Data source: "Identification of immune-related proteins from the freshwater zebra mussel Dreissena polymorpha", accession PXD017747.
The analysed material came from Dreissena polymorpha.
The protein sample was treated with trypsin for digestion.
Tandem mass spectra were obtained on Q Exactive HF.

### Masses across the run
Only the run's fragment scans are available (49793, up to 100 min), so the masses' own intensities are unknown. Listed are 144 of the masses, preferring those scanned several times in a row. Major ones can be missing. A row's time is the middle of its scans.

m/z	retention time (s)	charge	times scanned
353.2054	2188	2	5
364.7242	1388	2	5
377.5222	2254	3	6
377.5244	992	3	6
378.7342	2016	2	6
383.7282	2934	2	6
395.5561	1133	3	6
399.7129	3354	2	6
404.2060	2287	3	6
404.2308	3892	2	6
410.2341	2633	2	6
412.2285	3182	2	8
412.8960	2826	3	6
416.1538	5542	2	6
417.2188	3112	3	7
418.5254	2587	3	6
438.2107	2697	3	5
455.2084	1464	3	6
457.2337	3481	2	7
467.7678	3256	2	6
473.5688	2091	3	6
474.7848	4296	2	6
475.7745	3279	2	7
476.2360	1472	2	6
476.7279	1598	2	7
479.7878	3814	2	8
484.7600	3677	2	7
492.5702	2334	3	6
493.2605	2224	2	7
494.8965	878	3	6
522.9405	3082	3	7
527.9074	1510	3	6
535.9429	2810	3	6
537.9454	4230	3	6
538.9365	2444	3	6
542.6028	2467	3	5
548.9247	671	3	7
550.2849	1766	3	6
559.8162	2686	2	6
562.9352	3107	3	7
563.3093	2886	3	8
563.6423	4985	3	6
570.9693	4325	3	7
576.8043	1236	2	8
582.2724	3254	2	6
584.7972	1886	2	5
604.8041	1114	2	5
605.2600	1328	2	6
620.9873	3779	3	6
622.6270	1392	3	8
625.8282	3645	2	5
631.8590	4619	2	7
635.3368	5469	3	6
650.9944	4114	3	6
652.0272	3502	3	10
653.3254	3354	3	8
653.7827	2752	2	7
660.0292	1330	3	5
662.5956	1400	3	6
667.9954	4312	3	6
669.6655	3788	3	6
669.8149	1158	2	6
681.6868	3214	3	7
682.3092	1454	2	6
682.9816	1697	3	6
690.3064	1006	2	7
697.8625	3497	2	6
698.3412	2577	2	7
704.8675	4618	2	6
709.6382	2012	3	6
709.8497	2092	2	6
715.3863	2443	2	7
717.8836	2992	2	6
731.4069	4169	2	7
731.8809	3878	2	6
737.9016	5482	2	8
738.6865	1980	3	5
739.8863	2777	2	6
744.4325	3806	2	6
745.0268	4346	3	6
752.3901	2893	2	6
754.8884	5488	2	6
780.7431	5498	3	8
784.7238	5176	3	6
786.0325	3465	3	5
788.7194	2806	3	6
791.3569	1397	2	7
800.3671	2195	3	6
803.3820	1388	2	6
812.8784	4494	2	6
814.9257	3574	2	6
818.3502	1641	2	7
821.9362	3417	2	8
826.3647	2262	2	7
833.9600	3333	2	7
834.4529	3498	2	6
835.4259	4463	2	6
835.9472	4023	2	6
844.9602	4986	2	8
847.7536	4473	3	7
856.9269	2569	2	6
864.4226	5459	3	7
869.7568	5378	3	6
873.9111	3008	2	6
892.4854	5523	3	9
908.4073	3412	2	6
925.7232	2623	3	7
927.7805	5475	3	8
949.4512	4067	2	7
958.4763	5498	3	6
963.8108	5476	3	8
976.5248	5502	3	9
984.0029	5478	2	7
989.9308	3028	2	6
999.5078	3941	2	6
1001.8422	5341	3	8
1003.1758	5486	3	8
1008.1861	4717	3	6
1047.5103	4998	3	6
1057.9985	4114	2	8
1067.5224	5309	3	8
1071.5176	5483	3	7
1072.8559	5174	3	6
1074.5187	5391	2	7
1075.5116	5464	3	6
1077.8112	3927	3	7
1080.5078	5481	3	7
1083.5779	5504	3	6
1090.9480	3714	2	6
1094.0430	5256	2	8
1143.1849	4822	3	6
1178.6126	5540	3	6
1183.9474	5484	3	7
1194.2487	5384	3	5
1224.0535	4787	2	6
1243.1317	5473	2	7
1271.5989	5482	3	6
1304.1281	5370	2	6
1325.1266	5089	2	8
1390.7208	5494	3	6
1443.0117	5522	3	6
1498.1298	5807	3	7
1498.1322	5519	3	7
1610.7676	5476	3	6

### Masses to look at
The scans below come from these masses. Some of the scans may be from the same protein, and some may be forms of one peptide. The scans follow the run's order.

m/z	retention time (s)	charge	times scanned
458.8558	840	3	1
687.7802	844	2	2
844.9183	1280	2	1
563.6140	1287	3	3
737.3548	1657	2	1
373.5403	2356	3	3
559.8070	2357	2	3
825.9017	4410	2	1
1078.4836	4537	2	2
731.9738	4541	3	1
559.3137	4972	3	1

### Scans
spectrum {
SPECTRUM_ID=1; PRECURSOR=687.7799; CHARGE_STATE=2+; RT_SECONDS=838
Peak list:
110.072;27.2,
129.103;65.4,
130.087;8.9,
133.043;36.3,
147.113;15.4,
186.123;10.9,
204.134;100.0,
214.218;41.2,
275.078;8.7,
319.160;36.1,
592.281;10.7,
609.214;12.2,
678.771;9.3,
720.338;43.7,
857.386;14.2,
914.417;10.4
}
What each peak is:
- 147.11: y1+ +K
- 204.13: y2+ +G
- 319.16: y3+ +D
- 592.28: y5+ +C(cam)L
- 720.34: y7+ +GA
- 857.39: y8+ +H
- 914.42: y9+ +G
- 129.10: y1-H2O+
- 130.09: y1-NH3+
- 186.12: y2-H2O+
- 678.77: precursor-H2O++
- 275.08: C(cam)N internal
- 110.07: immonium H
- 133.04: immonium C(cam)
Interpretation: EGC(cam)NGHGAC(cam)LDGK
Confidence: 99%

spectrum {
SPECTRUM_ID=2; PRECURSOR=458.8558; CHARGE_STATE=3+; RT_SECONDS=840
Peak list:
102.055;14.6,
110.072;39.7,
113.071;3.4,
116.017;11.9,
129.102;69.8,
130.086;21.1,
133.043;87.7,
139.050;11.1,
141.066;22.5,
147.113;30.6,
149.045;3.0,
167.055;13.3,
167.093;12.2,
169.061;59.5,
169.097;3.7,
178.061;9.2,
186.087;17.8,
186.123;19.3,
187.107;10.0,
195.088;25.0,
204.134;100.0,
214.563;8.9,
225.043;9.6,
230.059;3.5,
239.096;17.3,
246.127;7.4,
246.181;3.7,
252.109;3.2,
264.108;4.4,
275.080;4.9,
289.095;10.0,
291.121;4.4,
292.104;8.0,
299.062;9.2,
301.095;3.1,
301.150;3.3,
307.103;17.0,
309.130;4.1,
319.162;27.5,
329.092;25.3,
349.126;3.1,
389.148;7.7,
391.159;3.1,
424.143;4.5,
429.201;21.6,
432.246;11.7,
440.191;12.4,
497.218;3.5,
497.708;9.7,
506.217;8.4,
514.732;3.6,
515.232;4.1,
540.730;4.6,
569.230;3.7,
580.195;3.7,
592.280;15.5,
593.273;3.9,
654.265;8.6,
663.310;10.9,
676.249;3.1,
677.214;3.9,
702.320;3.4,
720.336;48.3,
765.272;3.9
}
Same neutral mass as scan 1, in a different charge state and at about the same time. Recurring here: that scan's y1+, y2+, y3+, y5+ and y7+.
What each peak is:
- 147.11: y1+ +K
- 204.13: y2+ +G
- 319.16: y3+ +D
- 432.25: y4+ +L
- 592.28: y5+ +C(cam)
- 663.31: y6+ +A
- 720.34: y7+ +G
- 429.20: y8++ +H
- 514.73: y10++ +NG
- 129.10: y1-H2O+
- 130.09: y1-NH3+
- 186.12: y2-H2O+
- 187.11: y2-NH3+
- 301.15: y3-H2O+
- 702.32: y7-H2O+
- 506.22: y10-NH3++
- 169.06: b2-H2O+
- 329.09: b3-H2O+
- 765.27: b8-H2O+
- 102.06: a1+
- 167.09: GH-CO internal
- 195.09: GH internal
- 252.11: GHG internal
- 275.08: C(cam)N internal
- 289.10: GAC(cam) internal
- 309.13: NGH internal
- 389.15: C(cam)LD internal
- 110.07: immonium H
- 133.04: immonium C(cam)
- 515.23: y10++ isotope
Interpretation: EGC(cam)NGHGAC(cam)LDGK
Confidence: 99%

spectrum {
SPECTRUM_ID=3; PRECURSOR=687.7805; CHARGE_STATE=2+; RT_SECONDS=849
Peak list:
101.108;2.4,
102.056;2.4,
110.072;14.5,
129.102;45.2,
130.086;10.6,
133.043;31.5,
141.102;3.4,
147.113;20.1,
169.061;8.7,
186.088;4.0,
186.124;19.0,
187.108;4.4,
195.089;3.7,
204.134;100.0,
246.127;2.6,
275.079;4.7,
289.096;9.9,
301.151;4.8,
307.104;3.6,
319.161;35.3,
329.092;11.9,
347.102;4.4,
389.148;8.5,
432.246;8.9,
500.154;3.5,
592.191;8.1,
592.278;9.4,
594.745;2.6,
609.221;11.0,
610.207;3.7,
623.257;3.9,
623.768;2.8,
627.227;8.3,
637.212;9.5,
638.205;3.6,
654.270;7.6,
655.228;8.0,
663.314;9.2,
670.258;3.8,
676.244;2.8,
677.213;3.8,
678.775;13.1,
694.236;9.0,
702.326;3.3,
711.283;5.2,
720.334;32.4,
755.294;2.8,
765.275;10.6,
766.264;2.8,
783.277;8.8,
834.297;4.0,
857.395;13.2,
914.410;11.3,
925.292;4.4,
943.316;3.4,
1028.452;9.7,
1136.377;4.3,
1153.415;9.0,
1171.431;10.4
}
Same neutral mass as scan 2, at another charge and at about the same time. Recurring here: that scan's y1+, y2+, y3+, y4+, y5+, y6+ and y7+.
What each peak is:
- 147.11: y1+ +K
- 204.13: y2+ +G
- 319.16: y3+ +D
- 432.25: y4+ +L
- 592.28: y5+ +C(cam)
- 663.31: y6+ +A
- 720.33: y7+ +G
- 857.40: y8+ +H
- 914.41: y9+ +G
- 1028.45: y10+ +N
- 594.75: y11++ +C(cam)
- 623.26: y12++ +G
- 347.10: b3+ +EGC(cam)
- 655.23: b6+ +NGH
- 783.28: b8+ +GA
- 943.32: b9+ +C(cam)
- 1171.43: b11+ +LD
- 129.10: y1-H2O+
- 130.09: y1-NH3+
- 186.12: y2-H2O+
- 187.11: y2-NH3+
- 301.15: y3-H2O+
- 702.33: y7-H2O+
- 169.06: b2-H2O+
- 329.09: b3-H2O+
- 500.15: b5-H2O+
- 637.21: b6-H2O+
- 638.21: b6-NH3+
- 694.24: b7-H2O+
- 765.28: b8-H2O+
- 766.26: b8-NH3+
- 1153.42: b11-H2O+
- 102.06: a1+
- 627.23: a6+
- 755.29: a8+
- 678.78: precursor-H2O++
- 195.09: GH internal
- 275.08: C(cam)N internal
- 289.10: GAC(cam) internal
- 389.15: C(cam)LD internal
- 101.11: immonium K
- 110.07: immonium H
- 133.04: immonium C(cam)
Interpretation: EGC(cam)NGHGAC(cam)LDGK
Confidence: 99%

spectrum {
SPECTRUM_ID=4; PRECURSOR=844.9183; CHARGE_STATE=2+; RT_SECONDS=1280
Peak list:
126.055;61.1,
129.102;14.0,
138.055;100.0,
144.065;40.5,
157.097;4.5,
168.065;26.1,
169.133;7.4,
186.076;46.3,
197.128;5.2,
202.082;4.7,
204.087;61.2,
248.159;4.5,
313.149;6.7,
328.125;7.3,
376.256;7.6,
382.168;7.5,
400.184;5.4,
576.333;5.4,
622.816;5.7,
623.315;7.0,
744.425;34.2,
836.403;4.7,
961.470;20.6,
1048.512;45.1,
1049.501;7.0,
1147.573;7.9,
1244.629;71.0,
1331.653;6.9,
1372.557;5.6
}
What each peak is:
- 248.16: y2+ +TK
- 376.26: y3+ +K
- 576.33: y5+ +AE
- 744.43: y7+ +PA
- 961.47: y9+ +GC(cam)
- 1048.51: y10+ +S
- 1147.57: y11+ +V
- 1244.63: y12+ +P
- 622.82: y12++
- 1331.65: y13+ +S
- 157.10: b2+ +VG
- 623.32: b7-H2O+
- 129.10: a2+
- 836.40: precursor-NH3++
Interpretation: VGSNSPVSGC(cam)PAAEKTK
Confidence: 99%

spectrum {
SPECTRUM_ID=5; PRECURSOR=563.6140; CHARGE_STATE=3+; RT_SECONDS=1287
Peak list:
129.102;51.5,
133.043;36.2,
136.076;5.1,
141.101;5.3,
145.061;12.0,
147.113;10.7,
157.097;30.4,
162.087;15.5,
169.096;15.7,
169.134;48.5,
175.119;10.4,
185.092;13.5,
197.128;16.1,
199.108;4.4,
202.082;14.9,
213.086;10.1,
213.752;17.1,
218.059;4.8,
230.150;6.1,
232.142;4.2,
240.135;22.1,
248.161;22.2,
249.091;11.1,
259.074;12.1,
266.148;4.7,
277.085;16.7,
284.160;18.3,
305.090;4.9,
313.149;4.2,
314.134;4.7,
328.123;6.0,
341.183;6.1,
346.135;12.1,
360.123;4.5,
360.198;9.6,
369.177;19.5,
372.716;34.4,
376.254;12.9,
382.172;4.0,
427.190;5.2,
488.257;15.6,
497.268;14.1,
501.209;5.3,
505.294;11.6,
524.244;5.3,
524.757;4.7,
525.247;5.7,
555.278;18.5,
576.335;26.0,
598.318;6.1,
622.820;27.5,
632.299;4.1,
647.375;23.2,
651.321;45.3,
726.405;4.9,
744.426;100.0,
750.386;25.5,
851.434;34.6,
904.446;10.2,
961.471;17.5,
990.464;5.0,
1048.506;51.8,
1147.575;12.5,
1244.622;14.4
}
Same neutral mass as scan 4, at another charge and at about the same time. The peaks in common include scan 4's y3+, y5+, y7+, y9+, y10+, y11+, y12+ and y12++.
What each peak is:
- 147.11: y1+ +K
- 248.16: y2+ +T
- 376.25: y3+ +K
- 505.29: y4+ +E
- 576.34: y5+ +A
- 647.38: y6+ +A
- 744.43: y7+ +P
- 372.72: y7++
- 904.45: y8+ +C(cam)
- 961.47: y9+ +G
- 1048.51: y10+ +S
- 524.76: y10++
- 1147.58: y11+ +V
- 1244.62: y12+ +P
- 622.82: y12++
- 157.10: b2+ +VG
- 230.15: y2-H2O+
- 726.41: y7-H2O+
- 427.19: b5-H2O+
- 524.24: b6-H2O+
- 129.10: a2+
- 141.10: PA-CO internal
- 145.06: GS internal
- 169.10: PA internal
- 169.13: PV-CO internal
- 185.09: SP internal
- 197.13: PV internal
- 202.08: SN internal
- 218.06: GC(cam) internal
- 240.14: PAA internal
- 266.15: SPV-H2O internal
- 284.16: SPV internal
- 305.09: SGC(cam) internal
- 341.18: PVSG internal
- 346.14: GSNS internal
- 369.18: PAAE internal
- 497.27: PAAEK internal
- 501.21: PVSGC(cam) internal
- 598.32: PAAEKT internal
- 133.04: immonium C(cam)
Interpretation: VGSNSPVSGC(cam)PAAEKTK
Confidence: 99%

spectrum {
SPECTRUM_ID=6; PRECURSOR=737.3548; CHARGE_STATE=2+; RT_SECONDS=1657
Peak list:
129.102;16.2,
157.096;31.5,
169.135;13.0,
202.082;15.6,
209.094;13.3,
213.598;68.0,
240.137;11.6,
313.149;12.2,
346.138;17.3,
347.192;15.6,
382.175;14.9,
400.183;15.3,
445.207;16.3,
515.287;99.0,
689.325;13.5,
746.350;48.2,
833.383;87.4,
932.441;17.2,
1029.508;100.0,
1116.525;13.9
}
Relative to scan 5, this peptide measures about 215.13 Da lighter. Recurring here: that scan's b2+. Shifted by that mass: scan 5's y8+ to 689.33 (y6+ here), y9+ to 746.35 (y7+ here), y10+ to 833.38 (y8+ here), y11+ to 932.44 (y9+ here), y12+ to 1029.51 (y10+ here).
What each peak is:
- 347.19: y3+ +AEK
- 515.29: y5+ +PA
- 689.33: y6+ +C(pam)
- 746.35: y7+ +G
- 833.38: y8+ +S
- 932.44: y9+ +V
- 1029.51: y10+ +P
- 1116.53: y11+ +S
- 157.10: b2+ +VG
- 445.21: b5+ +SNS
- 129.10: a2+
- 202.08: SN internal
- 346.14: GSNS internal
Interpretation: VGSNSPVSGC(pam)PAAEK
Confidence: 90%

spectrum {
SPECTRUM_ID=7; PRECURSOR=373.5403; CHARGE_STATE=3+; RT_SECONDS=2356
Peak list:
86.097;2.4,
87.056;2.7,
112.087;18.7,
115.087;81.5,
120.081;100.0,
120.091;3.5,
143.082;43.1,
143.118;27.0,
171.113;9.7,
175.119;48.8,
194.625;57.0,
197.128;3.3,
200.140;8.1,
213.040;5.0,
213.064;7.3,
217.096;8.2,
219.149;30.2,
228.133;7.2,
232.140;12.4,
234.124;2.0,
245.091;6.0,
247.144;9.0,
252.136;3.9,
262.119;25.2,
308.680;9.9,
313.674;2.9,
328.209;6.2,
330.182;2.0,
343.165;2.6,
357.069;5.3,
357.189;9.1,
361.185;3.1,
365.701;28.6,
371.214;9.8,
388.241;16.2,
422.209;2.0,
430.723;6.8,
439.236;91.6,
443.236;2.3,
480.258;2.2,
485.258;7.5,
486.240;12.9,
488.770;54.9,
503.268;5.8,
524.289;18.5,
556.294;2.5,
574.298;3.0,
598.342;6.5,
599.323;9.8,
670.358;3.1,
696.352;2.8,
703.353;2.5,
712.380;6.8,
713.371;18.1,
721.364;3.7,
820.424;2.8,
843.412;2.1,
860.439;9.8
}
What each peak is:
- 175.12: y1+ +R
- 388.24: y3+ +GR
- 194.63: y3++
- 252.14: y4++ +D
- 308.68: y5++ +L
- 365.70: y6++ +N
- 439.24: y7++ +F
- 488.77: y8++ +V
- 524.29: y9++ +A
- 143.08: b2+ +AA
- 485.26: y4-H2O+
- 712.38: y6-H2O+
- 357.19: y6-NH3++
- 860.44: y7-NH3+
- 430.72: y7-NH3++
- 480.26: y8-NH3++
- 486.24: b5-NH3+
- 599.32: b6-NH3+
- 115.09: a2+
- 143.12: AV-CO internal
- 171.11: AV internal
- 200.14: NL-CO internal
- 219.15: VF-CO internal
- 228.13: NL internal
- 234.12: FN-CO internal
- 247.14: VF internal
- 262.12: FN internal
- 361.19: VFN internal
- 86.10: immonium L/I
- 87.06: immonium N
- 112.09: immonium R-NH3
- 120.08: immonium F
Interpretation: AAVFNLDGRR
Confidence: 99%

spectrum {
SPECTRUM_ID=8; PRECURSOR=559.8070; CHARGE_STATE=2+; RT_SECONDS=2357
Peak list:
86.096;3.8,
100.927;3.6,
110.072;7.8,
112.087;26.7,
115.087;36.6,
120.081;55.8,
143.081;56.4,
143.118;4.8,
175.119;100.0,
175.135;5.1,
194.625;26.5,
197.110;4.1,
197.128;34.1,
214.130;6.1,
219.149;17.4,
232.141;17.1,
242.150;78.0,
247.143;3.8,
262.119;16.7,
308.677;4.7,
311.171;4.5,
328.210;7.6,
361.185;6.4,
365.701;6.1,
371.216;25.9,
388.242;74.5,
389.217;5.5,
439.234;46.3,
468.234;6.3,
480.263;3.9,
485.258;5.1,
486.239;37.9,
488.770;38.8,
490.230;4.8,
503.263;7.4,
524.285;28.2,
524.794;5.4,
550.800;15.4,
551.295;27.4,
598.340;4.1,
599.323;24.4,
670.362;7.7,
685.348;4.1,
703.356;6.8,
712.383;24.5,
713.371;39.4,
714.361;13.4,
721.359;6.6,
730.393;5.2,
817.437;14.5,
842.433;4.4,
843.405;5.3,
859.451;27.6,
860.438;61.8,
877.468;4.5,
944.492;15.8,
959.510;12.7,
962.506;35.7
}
Same neutral mass as scan 7, in a different charge state and at about the same time. Recurring here: scan 7's b2+, y1+, y3+, y5++, y6++, y7++, y8++ and y9++.
What each peak is:
- 175.12: y1+ +R
- 388.24: y3+ +GR
- 308.68: y5++ +LD
- 730.39: y6+ +N
- 365.70: y6++
- 877.47: y7+ +F
- 439.23: y7++
- 488.77: y8++ +V
- 524.29: y9++ +A
- 143.08: b2+ +AA
- 242.15: b3+ +V
- 389.22: b4+ +F
- 503.26: b5+ +N
- 944.49: b9+
- 371.22: y3-NH3+
- 485.26: y4-H2O+
- 712.38: y6-H2O+
- 859.45: y7-H2O+
- 860.44: y7-NH3+
- 959.51: y8-NH3+
- 486.24: b5-NH3+
- 598.34: b6-H2O+
- 599.32: b6-NH3+
- 115.09: a2+
- 550.80: precursor-H2O++
- 551.30: precursor-NH3++
- 214.13: GR internal
- 219.15: VF-CO internal
- 247.14: VF internal
- 262.12: FN internal
- 361.19: VFN internal
- 490.23: FNLD internal
- 86.10: immonium L/I
- 112.09: immonium R-NH3
- 120.08: immonium F
Interpretation: AAVFNLDGRR
Confidence: 99%

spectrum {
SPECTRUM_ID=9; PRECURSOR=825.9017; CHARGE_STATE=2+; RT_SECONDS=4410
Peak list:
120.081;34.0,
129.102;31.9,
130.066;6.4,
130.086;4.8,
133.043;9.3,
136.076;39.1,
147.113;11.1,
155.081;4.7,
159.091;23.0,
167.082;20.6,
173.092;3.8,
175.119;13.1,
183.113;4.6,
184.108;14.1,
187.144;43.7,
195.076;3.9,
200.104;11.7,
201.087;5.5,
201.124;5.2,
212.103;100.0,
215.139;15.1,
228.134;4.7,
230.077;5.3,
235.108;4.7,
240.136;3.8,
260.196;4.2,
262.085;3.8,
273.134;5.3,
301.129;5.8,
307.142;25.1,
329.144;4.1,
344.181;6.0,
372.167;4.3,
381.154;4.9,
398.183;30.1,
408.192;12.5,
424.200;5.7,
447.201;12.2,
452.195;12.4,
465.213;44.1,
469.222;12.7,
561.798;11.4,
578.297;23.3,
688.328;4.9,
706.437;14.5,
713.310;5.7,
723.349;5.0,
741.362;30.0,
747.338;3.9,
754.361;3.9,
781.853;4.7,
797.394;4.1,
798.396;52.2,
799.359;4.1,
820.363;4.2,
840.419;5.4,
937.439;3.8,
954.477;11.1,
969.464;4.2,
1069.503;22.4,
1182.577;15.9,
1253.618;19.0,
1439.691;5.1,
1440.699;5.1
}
What each peak is:
- 147.11: y1+ +K
- 307.14: y2+ +C(cam)
- 408.19: y3+ +T
- 465.21: y4+ +G
- 578.30: y5+ +I
- 741.36: y6+ +Y
- 840.42: y7+ +V
- 954.48: y8+ +N
- 1069.50: y9+ +D
- 1182.58: y10+ +L
- 1253.62: y11+ +A
- 1439.69: y12+ +W
- 212.10: b2+ +PN
- 398.18: b3+ +W
- 469.22: b4+ +A
- 129.10: y1-H2O+
- 130.09: y1-NH3+
- 447.20: y4-H2O+
- 723.35: y6-H2O+
- 937.44: y8-NH3+
- 195.08: b2-NH3+
- 381.15: b3-NH3+
- 452.20: b4-NH3+
- 184.11: a2+
- 230.08: DN internal
- 262.09: TC(cam) internal
- 273.13: NW-CO internal
- 301.13: NW internal
- 329.14: DNV internal
- 372.17: NWA internal
- 133.04: immonium C(cam)
- 136.08: immonium Y
- 159.09: immonium W
- 1440.70: y12+ isotope
Interpretation: PNWALDNVYIGTC(cam)K
Confidence: 99%

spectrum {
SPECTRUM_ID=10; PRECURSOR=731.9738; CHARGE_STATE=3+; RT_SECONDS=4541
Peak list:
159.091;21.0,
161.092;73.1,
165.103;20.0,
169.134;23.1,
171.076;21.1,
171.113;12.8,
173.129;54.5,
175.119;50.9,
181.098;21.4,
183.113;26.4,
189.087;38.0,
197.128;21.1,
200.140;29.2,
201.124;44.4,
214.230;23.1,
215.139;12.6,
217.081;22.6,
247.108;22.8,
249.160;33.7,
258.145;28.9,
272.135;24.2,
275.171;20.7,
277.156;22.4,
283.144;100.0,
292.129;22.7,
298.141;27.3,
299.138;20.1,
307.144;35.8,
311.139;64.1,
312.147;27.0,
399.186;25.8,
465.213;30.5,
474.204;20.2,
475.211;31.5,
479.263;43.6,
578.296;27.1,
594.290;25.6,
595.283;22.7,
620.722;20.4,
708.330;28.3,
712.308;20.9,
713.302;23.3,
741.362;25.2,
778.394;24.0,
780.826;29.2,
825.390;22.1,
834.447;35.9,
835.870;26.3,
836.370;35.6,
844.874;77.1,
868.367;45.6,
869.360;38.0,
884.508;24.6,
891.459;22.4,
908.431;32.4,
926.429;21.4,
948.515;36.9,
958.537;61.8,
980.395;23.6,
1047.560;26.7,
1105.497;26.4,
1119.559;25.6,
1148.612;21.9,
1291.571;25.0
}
What each peak is:
- 307.14: y2+ +C(cam)K
- 465.21: y4+ +GT
- 578.30: y5+ +I
- 741.36: y6+ +Y
- 1291.57: y11+
- 844.87: y14++ +PNW
- 189.09: b2+ +TS
- 835.87: y14-H2O++
- 836.37: y14-NH3++
- 171.08: b2-H2O+
- 161.09: a2+
- 159.09: immonium W
Interpretation: TSSDDPNWALDNVYIGTC(cam)K + a calcium ion in place of two protons (+37.947 Da) (site open)
Confidence: 40%
Could also be: something else 60%

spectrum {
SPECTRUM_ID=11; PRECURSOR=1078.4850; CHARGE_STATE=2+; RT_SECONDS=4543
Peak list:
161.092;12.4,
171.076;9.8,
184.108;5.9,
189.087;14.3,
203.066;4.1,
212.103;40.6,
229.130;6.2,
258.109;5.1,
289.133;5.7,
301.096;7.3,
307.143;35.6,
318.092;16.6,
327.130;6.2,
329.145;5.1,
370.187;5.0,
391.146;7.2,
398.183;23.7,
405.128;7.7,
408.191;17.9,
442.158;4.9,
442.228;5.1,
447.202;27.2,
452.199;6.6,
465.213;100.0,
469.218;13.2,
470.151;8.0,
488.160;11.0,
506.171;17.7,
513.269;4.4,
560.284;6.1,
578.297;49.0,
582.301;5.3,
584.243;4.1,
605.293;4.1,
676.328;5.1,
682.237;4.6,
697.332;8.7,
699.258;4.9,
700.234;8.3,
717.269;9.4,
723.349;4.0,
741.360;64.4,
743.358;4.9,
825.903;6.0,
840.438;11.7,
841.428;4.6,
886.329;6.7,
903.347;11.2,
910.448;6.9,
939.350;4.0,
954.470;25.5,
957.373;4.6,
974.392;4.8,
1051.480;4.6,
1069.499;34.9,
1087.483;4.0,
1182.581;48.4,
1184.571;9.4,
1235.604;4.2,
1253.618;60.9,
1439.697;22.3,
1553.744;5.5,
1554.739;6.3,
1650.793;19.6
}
Relative to scan 9, this peptide measures about 505.17 Da heavier. Recurring here: that scan's y4+, y5+, y6+, y8+, y9+, y10+, y11+ and y12+. Shifted by that mass: that scan's b2+ to 717.27 (b7+ here), b3+ to 903.35 (b8+ here), b4+ to 974.39 (b9+ here).
What each peak is:
- 307.14: y2+ +C(cam)K
- 408.19: y3+ +T
- 465.21: y4+ +G
- 578.30: y5+ +I
- 741.36: y6+ +Y
- 954.47: y8+ +NV
- 1069.50: y9+ +D
- 1182.58: y10+ +L
- 1253.62: y11+ +A
- 1439.70: y12+ +W
- 1553.74: y13+ +N
- 1650.79: y14+ +P
- 825.90: y14++
- 189.09: b2+ +TS
- 391.15: b4+ +SD
- 506.17: b5+ +D
- 717.27: b7+ +PN
- 903.35: b8+ +W
- 974.39: b9+ +A
- 289.13: y2-H2O+
- 447.20: y4-H2O+
- 560.28: y5-H2O+
- 723.35: y6-H2O+
- 1051.48: y9-H2O+
- 1235.60: y11-H2O+
- 171.08: b2-H2O+
- 258.11: b3-H2O+
- 488.16: b5-H2O+
- 699.26: b7-H2O+
- 886.33: b8-NH3+
- 161.09: a2+
- 184.11: PN-CO internal
- 203.07: SD internal
- 212.10: PN internal
- 318.09: SDD internal
- 327.13: DPN internal
- 329.15: DNV internal
- 398.18: PNW internal
- 405.13: SSDD internal
- 442.16: DDPN internal
- 442.23: LDNV internal
- 469.22: PNWA internal
- 582.30: PNWAL internal
- 697.33: PNWALD internal
- 1554.74: y13+ isotope
Interpretation: TSSDDPNWALDNVYIGTC(cam)K
Confidence: 99%

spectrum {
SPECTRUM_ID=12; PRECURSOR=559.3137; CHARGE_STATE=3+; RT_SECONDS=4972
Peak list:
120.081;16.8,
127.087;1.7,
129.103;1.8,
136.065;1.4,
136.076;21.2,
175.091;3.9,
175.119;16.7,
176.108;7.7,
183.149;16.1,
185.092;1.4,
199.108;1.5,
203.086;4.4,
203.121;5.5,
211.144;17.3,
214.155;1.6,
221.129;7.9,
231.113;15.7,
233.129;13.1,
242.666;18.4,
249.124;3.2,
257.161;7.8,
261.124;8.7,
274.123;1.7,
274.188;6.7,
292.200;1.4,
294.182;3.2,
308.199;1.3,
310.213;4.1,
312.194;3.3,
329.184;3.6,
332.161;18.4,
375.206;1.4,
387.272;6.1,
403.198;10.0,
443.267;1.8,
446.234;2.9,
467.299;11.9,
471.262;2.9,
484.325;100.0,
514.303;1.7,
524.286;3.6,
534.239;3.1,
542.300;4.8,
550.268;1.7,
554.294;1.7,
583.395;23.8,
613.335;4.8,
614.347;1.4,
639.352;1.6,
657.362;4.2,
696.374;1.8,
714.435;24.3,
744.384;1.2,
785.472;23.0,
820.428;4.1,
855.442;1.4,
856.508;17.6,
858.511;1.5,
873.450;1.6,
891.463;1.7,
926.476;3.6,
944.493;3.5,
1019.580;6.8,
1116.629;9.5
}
What each peak is: no ion series assigned
Interpretation: unidentified

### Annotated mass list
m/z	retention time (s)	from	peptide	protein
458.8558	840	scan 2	EGC(cam)NGHGAC(cam)LDGK	Reelin (A0A9D4RW06)
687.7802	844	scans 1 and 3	EGC(cam)NGHGAC(cam)LDGK	Reelin (A0A9D4RW06)
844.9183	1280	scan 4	VGSNSPVSGC(cam)PAAEKTK	Reelin (A0A9D4RW06)
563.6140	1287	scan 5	VGSNSPVSGC(cam)PAAEKTK	Reelin (A0A9D4RW06)
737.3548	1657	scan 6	VGSNSPVSGC(pam)PAAEK	Reelin (A0A9D4RW06)
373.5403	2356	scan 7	AAVFNLDGRR	Reelin (A0A9D4RW06)
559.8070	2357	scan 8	AAVFNLDGRR	Reelin (A0A9D4RW06)
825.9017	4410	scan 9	PNWALDNVYIGTC(cam)K	Reelin (A0A9D4RW06)
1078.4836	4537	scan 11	TSSDDPNWALDNVYIGTC(cam)K	Reelin (A0A9D4RW06)
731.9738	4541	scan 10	TSSDDPNWALDNVYIGTC(cam)K with a calcium ion in place of two protons (+37.947 Da); the site is not settled (only a guess)	Reelin (A0A9D4RW06), if the peptide is right
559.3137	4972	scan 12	not assigned	-

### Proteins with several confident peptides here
- Scans 1, 2, 3, 4, 5, 6, 7, 8, 9 and 11: 6 peptides of Reelin (DPMN_004902, A0A9D4RW06). These scans cover residues 771-802, 860-869 and 890-906 of its 1178 residues. Scan 10 may belong here too.